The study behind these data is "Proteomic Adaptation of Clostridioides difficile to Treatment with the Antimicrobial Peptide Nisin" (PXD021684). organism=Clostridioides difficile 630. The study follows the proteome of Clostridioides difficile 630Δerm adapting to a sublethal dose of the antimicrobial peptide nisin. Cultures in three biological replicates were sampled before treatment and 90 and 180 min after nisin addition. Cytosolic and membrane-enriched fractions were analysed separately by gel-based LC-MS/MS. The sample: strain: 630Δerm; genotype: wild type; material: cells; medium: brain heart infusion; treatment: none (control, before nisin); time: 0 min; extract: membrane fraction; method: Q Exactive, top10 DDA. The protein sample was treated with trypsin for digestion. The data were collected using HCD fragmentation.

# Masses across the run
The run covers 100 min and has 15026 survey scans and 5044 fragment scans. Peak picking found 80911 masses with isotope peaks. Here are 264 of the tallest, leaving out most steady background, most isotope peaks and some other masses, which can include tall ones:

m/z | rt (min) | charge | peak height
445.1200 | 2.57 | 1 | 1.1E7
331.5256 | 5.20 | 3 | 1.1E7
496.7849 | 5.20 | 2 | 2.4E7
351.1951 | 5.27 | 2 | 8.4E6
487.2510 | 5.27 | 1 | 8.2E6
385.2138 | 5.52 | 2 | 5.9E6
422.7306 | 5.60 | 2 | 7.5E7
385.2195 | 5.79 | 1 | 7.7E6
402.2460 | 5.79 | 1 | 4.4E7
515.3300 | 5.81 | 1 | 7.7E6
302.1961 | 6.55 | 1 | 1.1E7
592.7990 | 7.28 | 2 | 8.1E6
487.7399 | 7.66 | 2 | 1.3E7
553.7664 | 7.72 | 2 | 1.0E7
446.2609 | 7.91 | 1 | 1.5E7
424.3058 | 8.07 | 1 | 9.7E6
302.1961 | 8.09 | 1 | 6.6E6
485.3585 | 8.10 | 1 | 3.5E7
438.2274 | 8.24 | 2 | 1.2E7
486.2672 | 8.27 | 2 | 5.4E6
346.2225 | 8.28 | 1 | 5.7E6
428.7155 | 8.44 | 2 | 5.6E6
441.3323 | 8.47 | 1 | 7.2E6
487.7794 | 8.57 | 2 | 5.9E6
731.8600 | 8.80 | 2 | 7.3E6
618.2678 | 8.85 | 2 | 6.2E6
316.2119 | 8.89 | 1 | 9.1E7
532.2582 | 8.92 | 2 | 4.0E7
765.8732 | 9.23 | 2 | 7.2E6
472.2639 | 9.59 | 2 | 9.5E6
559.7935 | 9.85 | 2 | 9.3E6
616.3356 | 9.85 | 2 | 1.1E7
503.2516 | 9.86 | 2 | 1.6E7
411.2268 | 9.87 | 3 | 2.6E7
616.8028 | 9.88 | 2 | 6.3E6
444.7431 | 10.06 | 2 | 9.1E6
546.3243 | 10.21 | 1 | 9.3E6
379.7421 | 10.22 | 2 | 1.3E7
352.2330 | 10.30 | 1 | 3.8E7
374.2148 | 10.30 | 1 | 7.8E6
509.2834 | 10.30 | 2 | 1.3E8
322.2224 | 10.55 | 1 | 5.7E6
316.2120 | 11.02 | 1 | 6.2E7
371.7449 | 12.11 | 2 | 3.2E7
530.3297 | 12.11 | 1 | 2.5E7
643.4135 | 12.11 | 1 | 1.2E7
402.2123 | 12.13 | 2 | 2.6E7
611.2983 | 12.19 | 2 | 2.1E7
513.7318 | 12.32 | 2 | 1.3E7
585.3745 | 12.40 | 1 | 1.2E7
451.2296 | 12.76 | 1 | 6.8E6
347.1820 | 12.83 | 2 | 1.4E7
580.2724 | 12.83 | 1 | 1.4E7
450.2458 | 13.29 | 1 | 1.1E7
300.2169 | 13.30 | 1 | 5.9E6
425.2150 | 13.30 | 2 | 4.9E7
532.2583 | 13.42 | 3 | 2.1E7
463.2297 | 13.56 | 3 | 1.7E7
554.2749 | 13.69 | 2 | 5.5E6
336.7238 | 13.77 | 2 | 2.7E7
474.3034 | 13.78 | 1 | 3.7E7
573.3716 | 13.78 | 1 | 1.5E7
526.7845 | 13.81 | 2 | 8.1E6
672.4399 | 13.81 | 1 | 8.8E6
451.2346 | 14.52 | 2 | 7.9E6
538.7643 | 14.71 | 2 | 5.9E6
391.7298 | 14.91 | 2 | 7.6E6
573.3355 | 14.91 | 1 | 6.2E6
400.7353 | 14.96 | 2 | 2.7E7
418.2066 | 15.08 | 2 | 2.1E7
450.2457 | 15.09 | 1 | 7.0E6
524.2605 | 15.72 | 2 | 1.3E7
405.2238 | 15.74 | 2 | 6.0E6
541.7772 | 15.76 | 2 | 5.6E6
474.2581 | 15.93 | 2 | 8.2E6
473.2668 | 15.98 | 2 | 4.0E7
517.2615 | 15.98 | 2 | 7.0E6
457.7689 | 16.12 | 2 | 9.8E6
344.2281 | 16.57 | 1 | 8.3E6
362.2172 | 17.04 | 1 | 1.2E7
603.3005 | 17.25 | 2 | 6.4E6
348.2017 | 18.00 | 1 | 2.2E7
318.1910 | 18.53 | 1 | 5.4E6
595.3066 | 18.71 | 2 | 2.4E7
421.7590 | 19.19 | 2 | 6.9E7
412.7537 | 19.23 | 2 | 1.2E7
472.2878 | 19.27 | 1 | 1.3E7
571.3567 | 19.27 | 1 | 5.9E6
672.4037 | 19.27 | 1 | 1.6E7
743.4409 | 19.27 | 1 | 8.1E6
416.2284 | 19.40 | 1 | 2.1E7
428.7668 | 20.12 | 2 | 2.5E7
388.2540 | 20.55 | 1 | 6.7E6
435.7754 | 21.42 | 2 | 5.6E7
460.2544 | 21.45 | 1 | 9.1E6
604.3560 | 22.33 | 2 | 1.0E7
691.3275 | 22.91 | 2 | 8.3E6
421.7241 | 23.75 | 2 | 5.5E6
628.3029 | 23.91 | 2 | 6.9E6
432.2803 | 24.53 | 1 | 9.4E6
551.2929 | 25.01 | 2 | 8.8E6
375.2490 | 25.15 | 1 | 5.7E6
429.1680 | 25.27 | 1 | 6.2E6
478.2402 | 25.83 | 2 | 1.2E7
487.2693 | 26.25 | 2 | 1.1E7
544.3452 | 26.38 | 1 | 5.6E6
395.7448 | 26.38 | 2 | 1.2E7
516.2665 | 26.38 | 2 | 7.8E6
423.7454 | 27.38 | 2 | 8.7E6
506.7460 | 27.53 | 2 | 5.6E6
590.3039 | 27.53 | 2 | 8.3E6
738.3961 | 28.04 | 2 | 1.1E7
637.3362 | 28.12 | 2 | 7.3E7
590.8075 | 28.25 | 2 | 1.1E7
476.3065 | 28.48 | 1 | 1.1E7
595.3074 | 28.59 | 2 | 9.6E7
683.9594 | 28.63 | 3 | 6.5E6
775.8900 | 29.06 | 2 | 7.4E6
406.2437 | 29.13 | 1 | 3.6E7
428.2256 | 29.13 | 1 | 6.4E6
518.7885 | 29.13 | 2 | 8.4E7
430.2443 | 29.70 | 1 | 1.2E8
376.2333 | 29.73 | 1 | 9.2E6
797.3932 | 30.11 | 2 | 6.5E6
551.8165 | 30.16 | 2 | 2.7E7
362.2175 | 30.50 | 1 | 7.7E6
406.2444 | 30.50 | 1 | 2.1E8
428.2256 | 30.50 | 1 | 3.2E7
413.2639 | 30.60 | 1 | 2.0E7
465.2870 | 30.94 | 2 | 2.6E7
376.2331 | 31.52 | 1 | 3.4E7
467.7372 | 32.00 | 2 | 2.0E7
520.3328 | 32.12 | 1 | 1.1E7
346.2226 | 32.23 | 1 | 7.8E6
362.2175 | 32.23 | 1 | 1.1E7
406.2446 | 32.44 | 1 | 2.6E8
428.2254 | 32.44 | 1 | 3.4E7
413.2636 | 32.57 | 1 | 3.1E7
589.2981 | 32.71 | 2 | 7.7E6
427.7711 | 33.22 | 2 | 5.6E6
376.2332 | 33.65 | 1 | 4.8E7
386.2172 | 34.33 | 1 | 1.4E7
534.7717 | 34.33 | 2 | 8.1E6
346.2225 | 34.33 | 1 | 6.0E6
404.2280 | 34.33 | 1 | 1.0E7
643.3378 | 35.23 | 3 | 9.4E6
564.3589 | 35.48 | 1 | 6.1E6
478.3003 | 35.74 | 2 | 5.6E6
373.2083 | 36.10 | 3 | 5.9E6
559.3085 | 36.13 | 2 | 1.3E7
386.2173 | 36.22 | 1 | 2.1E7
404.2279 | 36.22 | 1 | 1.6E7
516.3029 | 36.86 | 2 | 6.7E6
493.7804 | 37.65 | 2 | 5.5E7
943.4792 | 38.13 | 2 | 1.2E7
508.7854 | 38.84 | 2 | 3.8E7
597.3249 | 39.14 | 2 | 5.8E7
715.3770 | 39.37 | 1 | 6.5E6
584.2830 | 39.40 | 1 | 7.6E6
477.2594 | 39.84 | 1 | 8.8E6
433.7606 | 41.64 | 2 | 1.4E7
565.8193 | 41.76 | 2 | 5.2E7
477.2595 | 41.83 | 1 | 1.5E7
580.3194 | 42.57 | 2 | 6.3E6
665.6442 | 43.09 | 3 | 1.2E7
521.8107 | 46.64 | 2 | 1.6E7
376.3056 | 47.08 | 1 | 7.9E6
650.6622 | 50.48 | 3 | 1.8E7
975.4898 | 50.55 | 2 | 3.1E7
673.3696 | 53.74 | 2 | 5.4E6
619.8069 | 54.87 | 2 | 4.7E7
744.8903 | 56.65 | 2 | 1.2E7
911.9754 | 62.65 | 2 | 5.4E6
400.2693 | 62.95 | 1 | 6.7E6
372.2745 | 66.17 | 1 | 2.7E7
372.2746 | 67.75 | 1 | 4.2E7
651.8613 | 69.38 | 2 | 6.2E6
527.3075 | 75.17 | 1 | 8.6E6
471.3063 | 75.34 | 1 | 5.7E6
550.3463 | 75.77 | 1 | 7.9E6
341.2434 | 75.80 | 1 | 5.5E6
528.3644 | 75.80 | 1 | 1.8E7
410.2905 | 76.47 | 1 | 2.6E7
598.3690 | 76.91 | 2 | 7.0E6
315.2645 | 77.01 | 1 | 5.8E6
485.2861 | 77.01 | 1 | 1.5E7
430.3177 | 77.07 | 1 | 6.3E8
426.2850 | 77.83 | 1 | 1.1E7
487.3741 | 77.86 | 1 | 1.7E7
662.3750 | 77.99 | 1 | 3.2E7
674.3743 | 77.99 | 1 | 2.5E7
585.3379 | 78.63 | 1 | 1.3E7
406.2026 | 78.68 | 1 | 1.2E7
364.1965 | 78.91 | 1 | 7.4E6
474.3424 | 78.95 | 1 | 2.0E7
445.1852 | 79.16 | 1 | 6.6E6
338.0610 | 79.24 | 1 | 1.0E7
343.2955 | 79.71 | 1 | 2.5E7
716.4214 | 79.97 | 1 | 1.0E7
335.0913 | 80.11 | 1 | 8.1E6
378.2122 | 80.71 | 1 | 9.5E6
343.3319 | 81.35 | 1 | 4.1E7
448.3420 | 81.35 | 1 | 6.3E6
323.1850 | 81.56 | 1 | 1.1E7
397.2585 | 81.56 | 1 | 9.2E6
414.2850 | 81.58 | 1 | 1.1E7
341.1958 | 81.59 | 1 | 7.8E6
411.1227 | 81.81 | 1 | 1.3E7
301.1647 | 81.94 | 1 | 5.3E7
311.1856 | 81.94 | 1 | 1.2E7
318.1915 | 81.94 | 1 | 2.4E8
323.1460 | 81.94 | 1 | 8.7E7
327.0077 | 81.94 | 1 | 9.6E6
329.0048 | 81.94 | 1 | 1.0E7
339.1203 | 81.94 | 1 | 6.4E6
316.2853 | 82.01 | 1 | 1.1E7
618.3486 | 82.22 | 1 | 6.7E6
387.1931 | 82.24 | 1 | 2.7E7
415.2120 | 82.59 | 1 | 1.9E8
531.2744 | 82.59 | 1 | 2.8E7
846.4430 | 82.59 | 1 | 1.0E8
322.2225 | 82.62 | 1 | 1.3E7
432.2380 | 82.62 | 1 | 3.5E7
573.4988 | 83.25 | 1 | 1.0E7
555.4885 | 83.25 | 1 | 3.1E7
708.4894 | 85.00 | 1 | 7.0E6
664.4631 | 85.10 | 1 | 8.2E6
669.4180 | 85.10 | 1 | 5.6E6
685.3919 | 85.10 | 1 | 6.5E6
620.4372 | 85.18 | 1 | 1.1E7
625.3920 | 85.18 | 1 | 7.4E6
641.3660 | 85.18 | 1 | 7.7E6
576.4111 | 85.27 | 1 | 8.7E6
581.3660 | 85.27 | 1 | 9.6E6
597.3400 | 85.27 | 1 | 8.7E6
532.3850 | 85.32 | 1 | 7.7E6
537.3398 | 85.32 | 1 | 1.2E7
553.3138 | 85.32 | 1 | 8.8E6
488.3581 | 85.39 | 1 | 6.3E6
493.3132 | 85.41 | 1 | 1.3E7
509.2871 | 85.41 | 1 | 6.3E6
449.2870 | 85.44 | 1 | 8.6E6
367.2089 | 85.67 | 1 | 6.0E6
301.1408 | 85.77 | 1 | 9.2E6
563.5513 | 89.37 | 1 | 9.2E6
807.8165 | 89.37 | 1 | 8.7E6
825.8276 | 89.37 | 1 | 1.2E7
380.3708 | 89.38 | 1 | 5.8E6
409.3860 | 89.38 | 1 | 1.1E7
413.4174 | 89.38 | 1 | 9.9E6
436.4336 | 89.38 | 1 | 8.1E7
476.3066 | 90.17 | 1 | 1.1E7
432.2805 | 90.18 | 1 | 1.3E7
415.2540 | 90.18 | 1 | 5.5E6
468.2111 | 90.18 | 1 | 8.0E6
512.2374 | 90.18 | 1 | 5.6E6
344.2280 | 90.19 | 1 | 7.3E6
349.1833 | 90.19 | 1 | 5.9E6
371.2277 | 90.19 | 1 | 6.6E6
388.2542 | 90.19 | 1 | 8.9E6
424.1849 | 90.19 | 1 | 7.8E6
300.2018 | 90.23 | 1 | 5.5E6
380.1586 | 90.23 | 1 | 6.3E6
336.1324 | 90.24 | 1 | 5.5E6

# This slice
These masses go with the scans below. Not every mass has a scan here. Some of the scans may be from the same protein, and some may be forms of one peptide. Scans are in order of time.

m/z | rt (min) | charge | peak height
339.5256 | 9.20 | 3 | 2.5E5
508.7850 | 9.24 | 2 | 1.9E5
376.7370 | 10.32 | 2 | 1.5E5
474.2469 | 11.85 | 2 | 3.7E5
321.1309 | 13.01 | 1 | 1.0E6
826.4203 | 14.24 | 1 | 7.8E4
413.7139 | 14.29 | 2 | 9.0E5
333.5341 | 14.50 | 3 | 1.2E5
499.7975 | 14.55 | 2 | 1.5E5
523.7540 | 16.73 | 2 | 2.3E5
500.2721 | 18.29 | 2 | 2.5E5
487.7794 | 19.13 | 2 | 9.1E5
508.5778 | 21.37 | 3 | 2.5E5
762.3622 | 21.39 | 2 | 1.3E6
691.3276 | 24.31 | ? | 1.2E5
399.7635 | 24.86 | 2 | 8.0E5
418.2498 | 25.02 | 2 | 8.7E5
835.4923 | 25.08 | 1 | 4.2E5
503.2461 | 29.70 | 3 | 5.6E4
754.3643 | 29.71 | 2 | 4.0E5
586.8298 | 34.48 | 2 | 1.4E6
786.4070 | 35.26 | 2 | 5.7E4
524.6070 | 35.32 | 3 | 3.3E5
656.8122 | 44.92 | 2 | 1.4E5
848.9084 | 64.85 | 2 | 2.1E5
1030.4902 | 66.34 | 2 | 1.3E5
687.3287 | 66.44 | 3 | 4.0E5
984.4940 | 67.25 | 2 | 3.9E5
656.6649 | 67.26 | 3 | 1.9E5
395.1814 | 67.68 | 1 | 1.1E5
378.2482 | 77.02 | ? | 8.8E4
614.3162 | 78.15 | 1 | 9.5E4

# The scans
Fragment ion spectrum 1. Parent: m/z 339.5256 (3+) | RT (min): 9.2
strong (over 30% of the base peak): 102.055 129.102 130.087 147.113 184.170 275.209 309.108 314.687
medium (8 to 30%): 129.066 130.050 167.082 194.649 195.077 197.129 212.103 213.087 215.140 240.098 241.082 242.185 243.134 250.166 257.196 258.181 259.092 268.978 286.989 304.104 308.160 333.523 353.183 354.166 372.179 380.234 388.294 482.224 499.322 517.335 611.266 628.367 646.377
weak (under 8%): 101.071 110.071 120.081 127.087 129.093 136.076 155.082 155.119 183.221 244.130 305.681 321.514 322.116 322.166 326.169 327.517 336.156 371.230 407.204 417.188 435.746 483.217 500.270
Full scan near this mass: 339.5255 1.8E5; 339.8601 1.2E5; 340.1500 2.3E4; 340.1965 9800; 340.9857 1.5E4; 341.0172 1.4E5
Peak identities: 147.11 -> y1, 275.21 -> y2, 388.29 -> y3, 194.65 -> y3++, 517.34 -> y4, 646.38 -> y5, 380.23 -> y6++, 129.10 -> y1-H2O, 130.09 -> y1-NH3, 257.20 -> y2-H2O, 258.18 -> y2-NH3, 499.32 -> y4-H2O, 250.17 -> y4-H2O++, 628.37 -> y5-H2O, 314.69 -> y5-H2O++, 371.23 -> y6-H2O++, 435.75 -> y7-H2O++, 240.10 -> b2-H2O, 241.08 -> b2-NH3, 353.18 -> b3-H2O, 354.17 -> b3-NH3, 482.22 -> b4-H2O, 611.27 -> b5-H2O, 101.07 -> a1, 333.52 -> parent-H2O+++, 215.14 -> EL-CO internal, 242.19 -> IK internal, 243.13 -> EL internal, 259.09 -> EE internal, 372.18 -> ELE internal, 500.27 -> EEIK internal, 102.06 -> immonium E
Proposed peptide: QELEEIKK
Probability: 0.99
Next best: nothing close
Source protein: Flagellar M-ring protein (fliF, Q18CY4)

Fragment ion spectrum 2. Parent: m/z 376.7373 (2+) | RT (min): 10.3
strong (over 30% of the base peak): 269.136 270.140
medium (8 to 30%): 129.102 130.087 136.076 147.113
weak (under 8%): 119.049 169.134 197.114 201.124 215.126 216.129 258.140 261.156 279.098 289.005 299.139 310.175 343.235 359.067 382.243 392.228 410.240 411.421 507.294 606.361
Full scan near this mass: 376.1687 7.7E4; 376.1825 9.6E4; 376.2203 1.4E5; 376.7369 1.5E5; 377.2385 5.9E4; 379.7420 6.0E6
Peak identities: 147.11 -> y1, 343.24 -> y3, 410.24 -> b4, 507.29 -> b5, 606.36 -> b6, 129.10 -> y1-H2O, 130.09 -> y1-NH3, 392.23 -> b4-H2O, 382.24 -> a4
Proposed peptide: (-17.03)-QGKLPVK
Probability: 0.50
Next best: something else (confidence 0.50)
Source protein: Membrane protein (CD630_13770, Q18BP9), if the peptide is right

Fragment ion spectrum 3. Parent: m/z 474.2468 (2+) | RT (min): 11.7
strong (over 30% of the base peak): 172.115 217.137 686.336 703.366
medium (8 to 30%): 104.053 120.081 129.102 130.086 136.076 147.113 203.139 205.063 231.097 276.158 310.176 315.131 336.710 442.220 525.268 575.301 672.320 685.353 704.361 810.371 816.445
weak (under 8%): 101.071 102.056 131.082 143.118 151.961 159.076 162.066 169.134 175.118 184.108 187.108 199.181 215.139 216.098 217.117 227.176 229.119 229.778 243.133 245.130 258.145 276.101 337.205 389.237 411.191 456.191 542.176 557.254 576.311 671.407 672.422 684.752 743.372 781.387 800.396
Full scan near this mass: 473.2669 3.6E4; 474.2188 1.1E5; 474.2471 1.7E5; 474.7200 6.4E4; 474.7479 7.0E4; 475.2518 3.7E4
Peak identities: 147.11 -> y1, 276.16 -> y2, 389.24 -> y3, 575.30 -> y5, 703.37 -> y6, 816.45 -> y7, 245.13 -> b2, 129.10 -> y1-H2O, 130.09 -> y1-NH3, 258.15 -> y2-H2O, 685.35 -> y6-H2O, 686.34 -> y6-NH3, 217.14 -> a2, 215.14 -> EI-CO internal, 243.13 -> EI internal, 315.13 -> QGE internal, 101.07 -> immonium Q, 102.06 -> immonium E, 104.05 -> immonium M
Proposed peptide: MIQGEIEK
Probability: 0.99
Next best: nothing close
Source protein: Flagellar M-ring protein (fliF, Q18CY4)

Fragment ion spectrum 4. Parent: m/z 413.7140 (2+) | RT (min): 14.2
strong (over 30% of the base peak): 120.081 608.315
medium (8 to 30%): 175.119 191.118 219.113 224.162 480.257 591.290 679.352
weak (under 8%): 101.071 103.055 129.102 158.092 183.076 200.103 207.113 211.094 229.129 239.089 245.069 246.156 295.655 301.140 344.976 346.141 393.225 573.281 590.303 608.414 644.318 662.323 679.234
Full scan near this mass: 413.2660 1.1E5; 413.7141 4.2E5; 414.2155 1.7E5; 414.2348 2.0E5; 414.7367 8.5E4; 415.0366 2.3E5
Peak identities: 175.12 -> y1, 246.16 -> y2, 393.23 -> y3, 480.26 -> y4, 608.32 -> y5, 679.35 -> y6, 219.11 -> b2, 158.09 -> y1-NH3, 229.13 -> y2-NH3, 590.30 -> y5-H2O, 591.29 -> y5-NH3, 295.66 -> y5-H2O++, 662.32 -> y6-NH3, 191.12 -> a2, 200.10 -> AQ internal, 101.07 -> immonium Q, 120.08 -> immonium F
Proposed peptide: FAQSFAR
Probability: 0.99
Next best: nothing close
Source protein: Membrane protein (CD630_13770, Q18BP9)

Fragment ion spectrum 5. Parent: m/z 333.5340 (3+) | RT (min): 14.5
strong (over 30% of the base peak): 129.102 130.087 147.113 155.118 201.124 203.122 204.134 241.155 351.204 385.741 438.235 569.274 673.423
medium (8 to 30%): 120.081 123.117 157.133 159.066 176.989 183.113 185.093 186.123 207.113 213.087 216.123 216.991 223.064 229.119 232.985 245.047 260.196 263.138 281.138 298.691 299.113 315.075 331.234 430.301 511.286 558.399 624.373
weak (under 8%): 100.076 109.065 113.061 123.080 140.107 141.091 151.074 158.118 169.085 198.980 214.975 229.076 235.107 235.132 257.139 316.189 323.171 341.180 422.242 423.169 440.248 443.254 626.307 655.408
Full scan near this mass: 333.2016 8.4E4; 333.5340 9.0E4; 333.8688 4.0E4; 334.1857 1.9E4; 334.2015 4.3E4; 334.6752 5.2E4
Peak identities: 147.11 -> y1, 260.20 -> y2, 331.23 -> y3, 430.30 -> y4, 558.40 -> y5, 673.42 -> y6, 385.74 -> y7++, 443.25 -> y8++, 229.12 -> b2, 129.10 -> y1-H2O, 130.09 -> y1-NH3, 655.41 -> y6-H2O, 201.12 -> a2, 341.18 -> PDK internal, 440.25 -> PDKV internal, 511.29 -> PDKVA internal, 624.37 -> PDKVAI internal
Proposed peptide: IDPDKVAIK
Probability: 0.99
Next best: nothing close
Source protein: Flagellar M-ring protein (fliF, Q18CY4)

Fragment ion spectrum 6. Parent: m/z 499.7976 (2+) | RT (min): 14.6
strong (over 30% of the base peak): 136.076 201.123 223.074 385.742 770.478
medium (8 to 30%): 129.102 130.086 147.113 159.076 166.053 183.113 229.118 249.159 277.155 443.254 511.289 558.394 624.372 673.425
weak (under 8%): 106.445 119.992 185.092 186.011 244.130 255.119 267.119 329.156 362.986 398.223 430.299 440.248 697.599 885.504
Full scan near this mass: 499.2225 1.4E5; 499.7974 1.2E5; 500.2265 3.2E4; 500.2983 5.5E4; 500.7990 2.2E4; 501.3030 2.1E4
The same neutral mass as scan 5, at another charge and at about the same time. Recurring here: that scan's b2, y1, y4, y5, y6, y7++ and y8++.
Peak identities: 147.11 -> y1, 430.30 -> y4, 558.39 -> y5, 673.43 -> y6, 770.48 -> y7, 385.74 -> y7++, 885.50 -> y8, 443.25 -> y8++, 229.12 -> b2, 129.10 -> y1-H2O, 130.09 -> y1-NH3, 201.12 -> a2, 244.13 -> DK internal, 440.25 -> PDKV internal, 511.29 -> PDKVA internal, 624.37 -> PDKVAI internal
Proposed peptide: IDPDKVAIK
Probability: 0.99
Next best: nothing close
Source protein: Flagellar M-ring protein (fliF, Q18CY4)

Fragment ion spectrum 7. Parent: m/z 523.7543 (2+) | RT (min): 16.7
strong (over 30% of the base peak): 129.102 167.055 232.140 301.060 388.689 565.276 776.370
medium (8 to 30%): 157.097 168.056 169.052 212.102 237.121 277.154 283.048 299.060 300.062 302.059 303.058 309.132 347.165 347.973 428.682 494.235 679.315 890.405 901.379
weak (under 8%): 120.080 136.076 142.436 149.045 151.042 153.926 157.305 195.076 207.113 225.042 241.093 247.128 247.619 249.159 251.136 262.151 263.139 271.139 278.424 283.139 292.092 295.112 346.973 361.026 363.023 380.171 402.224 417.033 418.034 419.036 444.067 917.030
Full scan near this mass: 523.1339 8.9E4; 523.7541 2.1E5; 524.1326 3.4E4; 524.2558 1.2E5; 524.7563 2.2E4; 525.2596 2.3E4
Peak identities: 232.14 -> y2, 347.17 -> y3, 494.24 -> y4, 565.28 -> y5, 283.14 -> y5++, 679.32 -> y6, 776.37 -> y7, 388.69 -> y7++, 890.41 -> y8, 157.10 -> b2, 271.14 -> b3, 380.17 -> y7-NH3++, 129.10 -> a2, 212.10 -> NP internal, 120.08 -> immonium F
Proposed peptide: GVNPNAFDGR
Probability: 0.99
Next best: nothing close
Source protein: Large ribosomal subunit protein uL5 (rplE, Q18CH2)

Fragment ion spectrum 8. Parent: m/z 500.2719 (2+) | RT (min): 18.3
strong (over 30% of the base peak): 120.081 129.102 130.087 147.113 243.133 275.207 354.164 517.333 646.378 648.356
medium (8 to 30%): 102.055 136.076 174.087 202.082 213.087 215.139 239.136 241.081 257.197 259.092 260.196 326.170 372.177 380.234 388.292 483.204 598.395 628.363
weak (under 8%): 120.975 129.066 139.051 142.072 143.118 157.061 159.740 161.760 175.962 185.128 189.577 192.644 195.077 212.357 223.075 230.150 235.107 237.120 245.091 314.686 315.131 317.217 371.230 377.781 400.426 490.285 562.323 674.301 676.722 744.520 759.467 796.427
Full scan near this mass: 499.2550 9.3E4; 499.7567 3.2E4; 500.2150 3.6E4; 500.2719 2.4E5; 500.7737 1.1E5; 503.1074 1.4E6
Relative to scan 1, the neutral mass is about 17.03 Da lighter. The peaks in common include that scan's y1, y2, y3, y4, y5 and y6++.
Peak identities: 147.11 -> y1, 275.21 -> y2, 388.29 -> y3, 517.33 -> y4, 646.38 -> y5, 759.47 -> y6, 380.23 -> y6++, 241.08 -> b2, 354.16 -> b3, 483.20 -> b4, 129.10 -> y1-H2O, 130.09 -> y1-NH3, 257.20 -> y2-H2O, 628.36 -> y5-H2O, 314.69 -> y5-H2O++, 371.23 -> y6-H2O++, 223.08 -> b2-H2O, 213.09 -> a2, 326.17 -> a3, 215.14 -> EL-CO internal, 243.13 -> EL internal, 259.09 -> EE internal, 372.18 -> ELE internal, 102.06 -> immonium E
Proposed peptide: (-17.03)-QELEEIKK
Probability: 0.99
Next best: nothing close
Source protein: Flagellar M-ring protein (fliF, Q18CY4)

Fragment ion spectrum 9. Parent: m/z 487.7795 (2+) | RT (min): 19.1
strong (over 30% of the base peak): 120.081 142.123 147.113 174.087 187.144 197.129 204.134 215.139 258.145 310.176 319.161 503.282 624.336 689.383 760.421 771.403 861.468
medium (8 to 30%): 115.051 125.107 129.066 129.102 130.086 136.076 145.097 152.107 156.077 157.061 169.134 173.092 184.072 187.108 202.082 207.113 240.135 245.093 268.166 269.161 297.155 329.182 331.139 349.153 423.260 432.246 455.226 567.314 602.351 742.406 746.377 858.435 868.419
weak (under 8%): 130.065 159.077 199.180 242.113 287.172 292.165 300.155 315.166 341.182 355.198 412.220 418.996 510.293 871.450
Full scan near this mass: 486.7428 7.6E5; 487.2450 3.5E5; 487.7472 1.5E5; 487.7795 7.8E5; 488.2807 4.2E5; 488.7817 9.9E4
Peak identities: 147.11 -> y1, 204.13 -> y2, 319.16 -> y3, 432.25 -> y4, 503.28 -> y5, 602.35 -> y6, 689.38 -> y7, 760.42 -> y8, 861.47 -> y9, 215.14 -> b2, 129.10 -> y1-H2O, 130.09 -> y1-NH3, 187.11 -> y2-NH3, 742.41 -> y8-H2O, 197.13 -> b2-H2O, 268.17 -> b3-H2O, 355.20 -> b4-H2O, 187.14 -> a2, 145.10 -> TA-CO internal, 159.08 -> AS internal, 173.09 -> TA internal, 240.14 -> ASV-H2O internal, 258.15 -> ASV internal, 300.16 -> AID internal, 329.18 -> ASVA internal
Proposed peptide: LTASVAIDGK
Probability: 0.99
Next best: nothing close
Source protein: Flagellar M-ring protein (fliF, Q18CY4)

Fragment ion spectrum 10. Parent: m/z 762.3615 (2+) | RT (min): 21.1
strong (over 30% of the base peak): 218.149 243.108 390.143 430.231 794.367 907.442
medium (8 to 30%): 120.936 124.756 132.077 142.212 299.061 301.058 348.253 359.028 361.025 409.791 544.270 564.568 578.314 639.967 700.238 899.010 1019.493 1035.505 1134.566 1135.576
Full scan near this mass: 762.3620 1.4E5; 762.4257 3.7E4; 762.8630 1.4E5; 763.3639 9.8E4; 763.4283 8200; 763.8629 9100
Peak identities: 218.15 -> y2, 430.23 -> y4, 544.27 -> y5, 794.37 -> y7, 907.44 -> y8, 1035.51 -> y9, 1134.57 -> y10, 243.11 -> b2, 390.14 -> b3, 1135.58 -> y10 M+1
Proposed peptide: NQM(+15.99)VQISYNPDAK
Probability: 0.99
Next best: nothing close
Source protein: Membrane protein (CD630_13770, Q18BP9)

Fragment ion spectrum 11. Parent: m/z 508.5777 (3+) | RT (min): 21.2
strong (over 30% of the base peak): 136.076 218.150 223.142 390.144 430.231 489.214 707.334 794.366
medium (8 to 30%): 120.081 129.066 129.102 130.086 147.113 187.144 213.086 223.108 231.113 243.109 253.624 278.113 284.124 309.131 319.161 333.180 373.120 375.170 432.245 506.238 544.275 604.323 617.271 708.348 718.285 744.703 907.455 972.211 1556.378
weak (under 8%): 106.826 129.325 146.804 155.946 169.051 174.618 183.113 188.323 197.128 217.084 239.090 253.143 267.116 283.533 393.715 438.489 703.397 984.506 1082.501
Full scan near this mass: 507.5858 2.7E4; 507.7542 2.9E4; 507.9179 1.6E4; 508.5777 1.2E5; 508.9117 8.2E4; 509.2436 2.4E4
Same neutral mass as scan 10, at another charge and at about the same time. Shared peaks include scan 10's b2, b3, y2, y4, y5, y7 and y8.
Peak identities: 147.11 -> y1, 218.15 -> y2, 333.18 -> y3, 430.23 -> y4, 544.28 -> y5, 707.33 -> y6, 794.37 -> y7, 907.46 -> y8, 243.11 -> b2, 390.14 -> b3, 489.21 -> b4, 617.27 -> b5, 129.10 -> y1-H2O, 130.09 -> y1-NH3, 373.12 -> b3-NH3, 213.09 -> PD internal, 278.11 -> YN internal, 284.12 -> PDA internal, 375.17 -> QM(+15.99)V internal, 136.08 -> immonium Y
Proposed peptide: NQM(+15.99)VQISYNPDAK
Probability: 0.99
Next best: nothing close
Source protein: Membrane protein (CD630_13770, Q18BP9)

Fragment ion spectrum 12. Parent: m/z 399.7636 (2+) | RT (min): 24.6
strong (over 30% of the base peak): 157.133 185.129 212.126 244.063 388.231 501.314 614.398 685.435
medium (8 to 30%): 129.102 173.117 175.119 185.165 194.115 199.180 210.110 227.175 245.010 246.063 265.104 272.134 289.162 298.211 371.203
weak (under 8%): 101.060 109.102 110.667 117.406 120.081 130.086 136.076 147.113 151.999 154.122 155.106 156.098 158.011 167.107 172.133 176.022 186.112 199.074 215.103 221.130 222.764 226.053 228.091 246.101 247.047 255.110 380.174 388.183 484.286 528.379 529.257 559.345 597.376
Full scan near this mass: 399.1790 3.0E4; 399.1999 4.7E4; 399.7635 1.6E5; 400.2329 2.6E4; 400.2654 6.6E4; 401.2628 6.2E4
Peak identities: 175.12 -> y1, 289.16 -> y2, 388.23 -> y3, 501.31 -> y4, 614.40 -> y5, 685.44 -> y6, 185.13 -> b2, 298.21 -> b3, 272.13 -> y2-NH3, 371.20 -> y3-NH3, 484.29 -> y4-NH3, 597.38 -> y5-NH3, 157.13 -> a2, 199.18 -> IL-CO internal, 227.18 -> IL internal
Proposed peptide: IAILVNR
Probability: 0.99
Next best: nothing close
Source protein: Membrane protein (CD630_13770, Q18BP9)

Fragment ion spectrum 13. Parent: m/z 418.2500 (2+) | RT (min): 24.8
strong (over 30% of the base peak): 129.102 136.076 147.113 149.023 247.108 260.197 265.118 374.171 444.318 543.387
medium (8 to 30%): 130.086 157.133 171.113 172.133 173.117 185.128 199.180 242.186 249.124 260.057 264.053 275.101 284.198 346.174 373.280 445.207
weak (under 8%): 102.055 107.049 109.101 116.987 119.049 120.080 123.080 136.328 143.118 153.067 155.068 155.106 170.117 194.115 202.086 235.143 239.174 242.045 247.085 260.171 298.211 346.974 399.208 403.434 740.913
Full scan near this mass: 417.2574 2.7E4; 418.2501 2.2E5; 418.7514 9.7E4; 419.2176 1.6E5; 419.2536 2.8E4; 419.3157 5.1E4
Peak identities: 147.11 -> y1, 260.20 -> y2, 373.28 -> y3, 444.32 -> y4, 543.39 -> y5, 129.10 -> y1-H2O, 130.09 -> y1-NH3, 242.19 -> y2-H2O, 275.10 -> b2-H2O, 374.17 -> b3-H2O, 445.21 -> b4-H2O, 102.06 -> a1, 265.12 -> a2, 143.12 -> VA-CO internal, 157.13 -> AI-CO internal, 171.11 -> VA internal, 185.13 -> AI internal, 284.20 -> VAI internal, 298.21 -> AII internal, 136.08 -> immonium Y
Proposed peptide: EYVAIIK
Probability: 0.90
Next best: nothing close
Source protein: Membrane protein (CD630_13770, Q18BP9)

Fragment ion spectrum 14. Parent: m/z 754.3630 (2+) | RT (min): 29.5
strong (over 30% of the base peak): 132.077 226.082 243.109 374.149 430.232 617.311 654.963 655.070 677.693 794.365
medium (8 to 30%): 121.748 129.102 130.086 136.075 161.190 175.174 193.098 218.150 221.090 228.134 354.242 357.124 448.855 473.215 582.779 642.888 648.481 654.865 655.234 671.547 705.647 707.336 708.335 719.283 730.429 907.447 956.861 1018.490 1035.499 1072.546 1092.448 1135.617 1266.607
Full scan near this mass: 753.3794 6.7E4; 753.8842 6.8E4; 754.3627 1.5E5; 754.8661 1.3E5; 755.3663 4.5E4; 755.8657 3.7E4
Relative to scan 10, this peptide measures about 16.00 Da lighter. The peaks in common include scan 10's b2, y2, y4, y7, y8 and y9. Shifted by that mass: that scan's b3 to 374.15.
Peak identities: 218.15 -> y2, 430.23 -> y4, 707.34 -> y6, 794.37 -> y7, 907.45 -> y8, 1035.50 -> y9, 243.11 -> b2, 374.15 -> b3, 473.22 -> b4, 129.10 -> y1-H2O, 130.09 -> y1-NH3, 1018.49 -> y9-NH3, 226.08 -> b2-NH3, 357.12 -> b3-NH3, 228.13 -> VQ internal, 136.08 -> immonium Y
Proposed peptide: NQMVQISYNPDAK
Probability: 0.99
Next best: nothing close
Source protein: Membrane protein (CD630_13770, Q18BP9)

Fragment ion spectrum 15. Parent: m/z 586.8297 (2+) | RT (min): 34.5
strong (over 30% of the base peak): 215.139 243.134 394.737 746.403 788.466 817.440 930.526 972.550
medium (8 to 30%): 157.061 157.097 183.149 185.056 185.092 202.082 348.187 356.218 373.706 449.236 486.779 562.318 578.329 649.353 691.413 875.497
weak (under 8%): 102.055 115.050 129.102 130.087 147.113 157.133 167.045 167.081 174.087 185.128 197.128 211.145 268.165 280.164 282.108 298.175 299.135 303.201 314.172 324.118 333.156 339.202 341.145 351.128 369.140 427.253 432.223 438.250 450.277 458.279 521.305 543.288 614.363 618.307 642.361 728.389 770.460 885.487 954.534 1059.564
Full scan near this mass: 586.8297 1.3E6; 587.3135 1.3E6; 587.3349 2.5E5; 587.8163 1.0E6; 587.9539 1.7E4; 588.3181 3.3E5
Peak identities: 147.11 -> y1, 348.19 -> y4, 449.24 -> y5, 562.32 -> y6, 649.35 -> y7, 746.40 -> y8, 373.71 -> y8++, 817.44 -> y9, 930.53 -> y10, 1059.56 -> y11, 243.13 -> b2, 356.22 -> b3, 427.25 -> b4, 129.10 -> y1-H2O, 130.09 -> y1-NH3, 728.39 -> y8-H2O, 215.14 -> a2, 115.05 -> GG internal, 157.10 -> PS-CO internal, 157.13 -> LA-CO internal, 167.08 -> PS-H2O internal, 185.09 -> PS internal, 185.13 -> LA internal, 280.16 -> PSL-H2O internal, 298.18 -> PSL internal, 314.17 -> ELA internal, 102.06 -> immonium E
Proposed peptide: LELAPSLTGGSK
Probability: 0.99
Next best: nothing close
Source protein: Flagellar M-ring protein (fliF, Q18CY4)
Likely co-fragmented peptide: SNPSPIGAFGVK (2+, m/z 587.31): 202.08 -> b2, 299.14 -> b3, 303.20 -> y3, 521.31 -> y5, 578.33 -> y6, 691.41 -> y7, 788.47 -> y8, 875.50 -> y9, 972.55 -> y10

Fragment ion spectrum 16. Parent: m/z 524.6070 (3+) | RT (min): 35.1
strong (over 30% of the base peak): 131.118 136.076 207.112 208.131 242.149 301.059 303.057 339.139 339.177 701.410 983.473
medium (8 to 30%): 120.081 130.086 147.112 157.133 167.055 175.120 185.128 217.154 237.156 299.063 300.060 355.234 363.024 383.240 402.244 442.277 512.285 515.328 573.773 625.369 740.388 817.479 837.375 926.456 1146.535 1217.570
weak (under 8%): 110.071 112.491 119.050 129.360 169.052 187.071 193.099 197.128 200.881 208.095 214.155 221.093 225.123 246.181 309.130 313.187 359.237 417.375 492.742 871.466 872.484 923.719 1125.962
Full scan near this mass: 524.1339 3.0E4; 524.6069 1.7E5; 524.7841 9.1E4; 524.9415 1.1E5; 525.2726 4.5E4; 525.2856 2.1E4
Peak identities: 147.11 -> y1, 246.18 -> y2, 383.24 -> y3, 512.29 -> y4, 625.37 -> y5, 313.19 -> y5++, 740.39 -> y6, 926.46 -> y8, 983.47 -> y9, 1146.54 -> y10, 573.77 -> y10++, 1217.57 -> y11, 242.15 -> b2, 355.23 -> b3, 130.09 -> y1-NH3, 225.12 -> b2-NH3, 214.16 -> a2, 157.13 -> IA-CO internal, 185.13 -> IA internal, 187.07 -> GE internal, 193.10 -> YG-CO internal, 221.09 -> YG internal, 110.07 -> immonium H, 136.08 -> immonium Y
Proposed peptide: LQIAYGGEDLEHVK
Probability: 0.99
Next best: nothing close
Source protein: Membrane protein (CD630_13770, Q18BP9)

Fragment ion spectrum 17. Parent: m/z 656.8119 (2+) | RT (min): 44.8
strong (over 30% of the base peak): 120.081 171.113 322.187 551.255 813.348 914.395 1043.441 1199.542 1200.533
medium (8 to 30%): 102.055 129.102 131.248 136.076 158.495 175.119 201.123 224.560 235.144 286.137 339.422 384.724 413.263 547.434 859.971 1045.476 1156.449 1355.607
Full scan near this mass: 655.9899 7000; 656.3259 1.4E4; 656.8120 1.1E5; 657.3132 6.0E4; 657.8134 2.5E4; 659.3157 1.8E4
Peak identities: 175.12 -> y1, 322.19 -> y2, 551.26 -> y4, 813.35 -> y6, 914.40 -> y7, 1043.44 -> y8, 1199.54 -> y10, 171.11 -> b2, 286.14 -> GVE internal, 102.06 -> immonium E, 120.08 -> immonium F
Proposed peptide: IGVETFDNDFR
Probability: 0.99
Next best: nothing close
Source protein: Radical SAM superfamily protein (CD630_16840, Q186P0)

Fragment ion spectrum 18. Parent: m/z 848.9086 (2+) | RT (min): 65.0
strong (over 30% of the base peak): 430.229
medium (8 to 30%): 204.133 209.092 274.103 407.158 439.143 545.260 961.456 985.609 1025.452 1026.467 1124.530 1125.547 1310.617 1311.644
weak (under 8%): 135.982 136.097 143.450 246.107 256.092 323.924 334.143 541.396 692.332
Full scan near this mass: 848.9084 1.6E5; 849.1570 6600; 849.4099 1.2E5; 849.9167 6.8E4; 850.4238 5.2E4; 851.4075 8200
Peak identities: 204.13 -> y2, 430.23 -> y4, 545.26 -> y5, 692.33 -> y6, 1025.45 -> y9, 1124.53 -> y10, 1310.62 -> y12, 274.10 -> b3, 961.46 -> y9-CH4SO, 256.09 -> b3-H2O, 246.11 -> a3, 334.14 -> VSM(+15.99) internal
Proposed peptide: GDTLSVVSM(+15.99)VFDPEGK
Probability: 0.99
Next best: nothing close
Source protein: Flagellar M-ring protein (fliF, Q18CY4)

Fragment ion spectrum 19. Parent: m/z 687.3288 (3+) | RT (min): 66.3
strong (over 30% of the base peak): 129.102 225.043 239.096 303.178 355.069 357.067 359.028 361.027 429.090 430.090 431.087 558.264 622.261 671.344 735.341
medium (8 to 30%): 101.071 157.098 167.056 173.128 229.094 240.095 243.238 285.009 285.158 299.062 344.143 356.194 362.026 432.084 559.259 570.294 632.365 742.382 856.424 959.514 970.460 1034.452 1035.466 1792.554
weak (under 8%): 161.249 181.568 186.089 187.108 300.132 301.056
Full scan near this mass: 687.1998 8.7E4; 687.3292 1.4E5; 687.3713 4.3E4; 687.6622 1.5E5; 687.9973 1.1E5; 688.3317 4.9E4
Peak identities: 303.18 -> y3, 622.26 -> y6, 735.34 -> y7, 1034.45 -> y10, 157.10 -> b2, 285.16 -> b3, 356.19 -> b4, 570.29 -> b6, 671.34 -> y7-CH4SO, 742.38 -> y8-CH4SO, 856.42 -> y9-CH4SO, 558.26 -> y11-H2O++, 129.10 -> a2, 300.13 -> NNA internal, 101.07 -> immonium Q
Proposed peptide: GVQADVEDIVNNAIGM(+15.99)DGAR
Probability: 0.90
Next best: nothing close
Source protein: Flagellar M-ring protein (fliF, Q18CY4)

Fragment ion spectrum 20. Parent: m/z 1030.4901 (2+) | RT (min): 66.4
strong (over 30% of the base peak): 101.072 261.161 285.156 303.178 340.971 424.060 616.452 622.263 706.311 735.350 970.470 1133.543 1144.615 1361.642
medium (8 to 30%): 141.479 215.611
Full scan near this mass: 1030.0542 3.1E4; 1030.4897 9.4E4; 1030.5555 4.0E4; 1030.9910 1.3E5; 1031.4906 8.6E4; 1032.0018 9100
Same neutral mass as scan 19, at another charge and at about the same time. The peaks in common include that scan's b3, y3, y6 and y7.
Peak identities: 303.18 -> y3, 622.26 -> y6, 735.35 -> y7, 1133.54 -> y11, 1361.64 -> y13, 285.16 -> b3, 970.47 -> y10-CH4SO, 101.07 -> immonium Q
Proposed peptide: GVQADVEDIVNNAIGM(+15.99)DGAR
Probability: 0.90
Next best: nothing close
Source protein: Flagellar M-ring protein (fliF, Q18CY4)

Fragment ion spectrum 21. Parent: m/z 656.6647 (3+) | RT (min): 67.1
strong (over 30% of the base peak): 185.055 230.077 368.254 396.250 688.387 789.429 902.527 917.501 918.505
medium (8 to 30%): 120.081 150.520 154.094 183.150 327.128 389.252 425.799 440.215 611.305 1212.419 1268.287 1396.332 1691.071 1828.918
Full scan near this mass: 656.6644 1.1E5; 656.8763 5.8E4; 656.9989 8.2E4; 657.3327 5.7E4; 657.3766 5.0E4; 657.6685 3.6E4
Peak identities: 688.39 -> y6, 789.43 -> y7, 902.53 -> y8, 230.08 -> b2, 327.13 -> b3, 440.22 -> b4, 611.31 -> PLLGDD internal
Proposed peptide: DNPLLGDDPELTLEEAVK
Probability: 0.90
Next best: nothing close
Source protein: Flagellar M-ring protein (fliF, Q18CY4)

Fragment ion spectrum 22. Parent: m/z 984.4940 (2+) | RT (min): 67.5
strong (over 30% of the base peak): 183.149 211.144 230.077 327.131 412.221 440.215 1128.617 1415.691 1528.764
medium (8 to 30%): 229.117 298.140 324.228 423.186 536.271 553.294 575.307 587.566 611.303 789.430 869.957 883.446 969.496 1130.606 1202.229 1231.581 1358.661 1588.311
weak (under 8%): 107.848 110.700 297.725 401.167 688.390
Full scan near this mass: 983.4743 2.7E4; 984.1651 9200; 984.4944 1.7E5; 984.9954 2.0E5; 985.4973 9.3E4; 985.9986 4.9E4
The same neutral mass as scan 21, at another charge and at about the same time. The peaks in common include that scan's b2, b3, b4, y6 and y7.
Peak identities: 575.31 -> y5, 688.39 -> y6, 789.43 -> y7, 1128.62 -> y10, 1358.66 -> y12, 1415.69 -> y13, 1528.76 -> y14, 869.96 -> y16++, 230.08 -> b2, 327.13 -> b3, 440.22 -> b4, 553.29 -> b5, 423.19 -> b4-NH3, 536.27 -> b5-NH3, 412.22 -> a4, 183.15 -> PL-CO internal, 211.14 -> PL internal, 324.23 -> PLL internal, 401.17 -> LGDD internal, 611.30 -> PLLGDD internal
Proposed peptide: DNPLLGDDPELTLEEAVK
Probability: 0.99
Next best: nothing close
Source protein: Flagellar M-ring protein (fliF, Q18CY4)

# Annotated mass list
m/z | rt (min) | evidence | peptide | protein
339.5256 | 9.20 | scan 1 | QELEEIKK | fliF
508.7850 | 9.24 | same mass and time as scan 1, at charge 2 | QELEEIKK | fliF
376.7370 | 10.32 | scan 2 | (-17.03)-QGKLPVK (uncertain) | Membrane protein (Q18BP9), if the peptide is right
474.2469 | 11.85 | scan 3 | MIQGEIEK | fliF
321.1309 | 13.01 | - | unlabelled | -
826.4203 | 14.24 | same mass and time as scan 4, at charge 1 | FAQSFAR | Membrane protein (Q18BP9)
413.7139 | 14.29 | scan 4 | FAQSFAR | Membrane protein (Q18BP9)
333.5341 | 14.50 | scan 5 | IDPDKVAIK | fliF
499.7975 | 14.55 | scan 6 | IDPDKVAIK | fliF
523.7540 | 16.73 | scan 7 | GVNPNAFDGR | rplE
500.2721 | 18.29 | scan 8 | (-17.03)-QELEEIKK | fliF
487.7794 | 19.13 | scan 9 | LTASVAIDGK | fliF
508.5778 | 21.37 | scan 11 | NQM(+15.99)VQISYNPDAK | Membrane protein (Q18BP9)
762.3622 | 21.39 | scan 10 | NQM(+15.99)VQISYNPDAK | Membrane protein (Q18BP9)
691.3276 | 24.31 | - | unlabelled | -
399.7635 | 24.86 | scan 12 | IAILVNR | Membrane protein (Q18BP9)
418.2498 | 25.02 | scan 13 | EYVAIIK | Membrane protein (Q18BP9)
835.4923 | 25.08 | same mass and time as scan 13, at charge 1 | EYVAIIK | Membrane protein (Q18BP9)
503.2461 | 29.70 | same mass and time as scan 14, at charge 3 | NQMVQISYNPDAK | Membrane protein (Q18BP9)
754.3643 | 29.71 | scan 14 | NQMVQISYNPDAK | Membrane protein (Q18BP9)
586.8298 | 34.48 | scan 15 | LELAPSLTGGSK | fliF
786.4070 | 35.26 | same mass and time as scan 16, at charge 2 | LQIAYGGEDLEHVK | Membrane protein (Q18BP9)
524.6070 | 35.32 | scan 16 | LQIAYGGEDLEHVK | Membrane protein (Q18BP9)
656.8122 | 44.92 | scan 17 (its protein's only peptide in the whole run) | IGVETFDNDFR | Radical SAM superfamily protein (Q186P0) (rests on one peptide)
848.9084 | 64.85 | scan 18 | GDTLSVVSM(+15.99)VFDPEGK | fliF
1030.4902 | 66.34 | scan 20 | GVQADVEDIVNNAIGM(+15.99)DGAR | fliF
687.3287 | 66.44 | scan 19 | GVQADVEDIVNNAIGM(+15.99)DGAR | fliF
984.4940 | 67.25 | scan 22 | DNPLLGDDPELTLEEAVK | fliF
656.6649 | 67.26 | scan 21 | DNPLLGDDPELTLEEAVK | fliF
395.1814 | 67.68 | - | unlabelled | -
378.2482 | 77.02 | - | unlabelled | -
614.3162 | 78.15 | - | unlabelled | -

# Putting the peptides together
- Scans 1, 3, 5, 6, 8, 9, 15, 18, 19, 20, 21 and 22: 8 peptides of Flagellar M-ring protein (fliF, Q18CY4). These scans cover residues 99-110, 135-142, 294-302, 364-373, 377-412, 417-424 and 479-496 of its 516 residues.
- Scans 4, 10, 11, 12, 13, 14 and 16: 5 peptides of Membrane protein (CD630_13770, Q18BP9). These scans cover residues 7-13, 102-108, 116-129 and 131-150 of its 151 residues. Scan 2 may belong here too.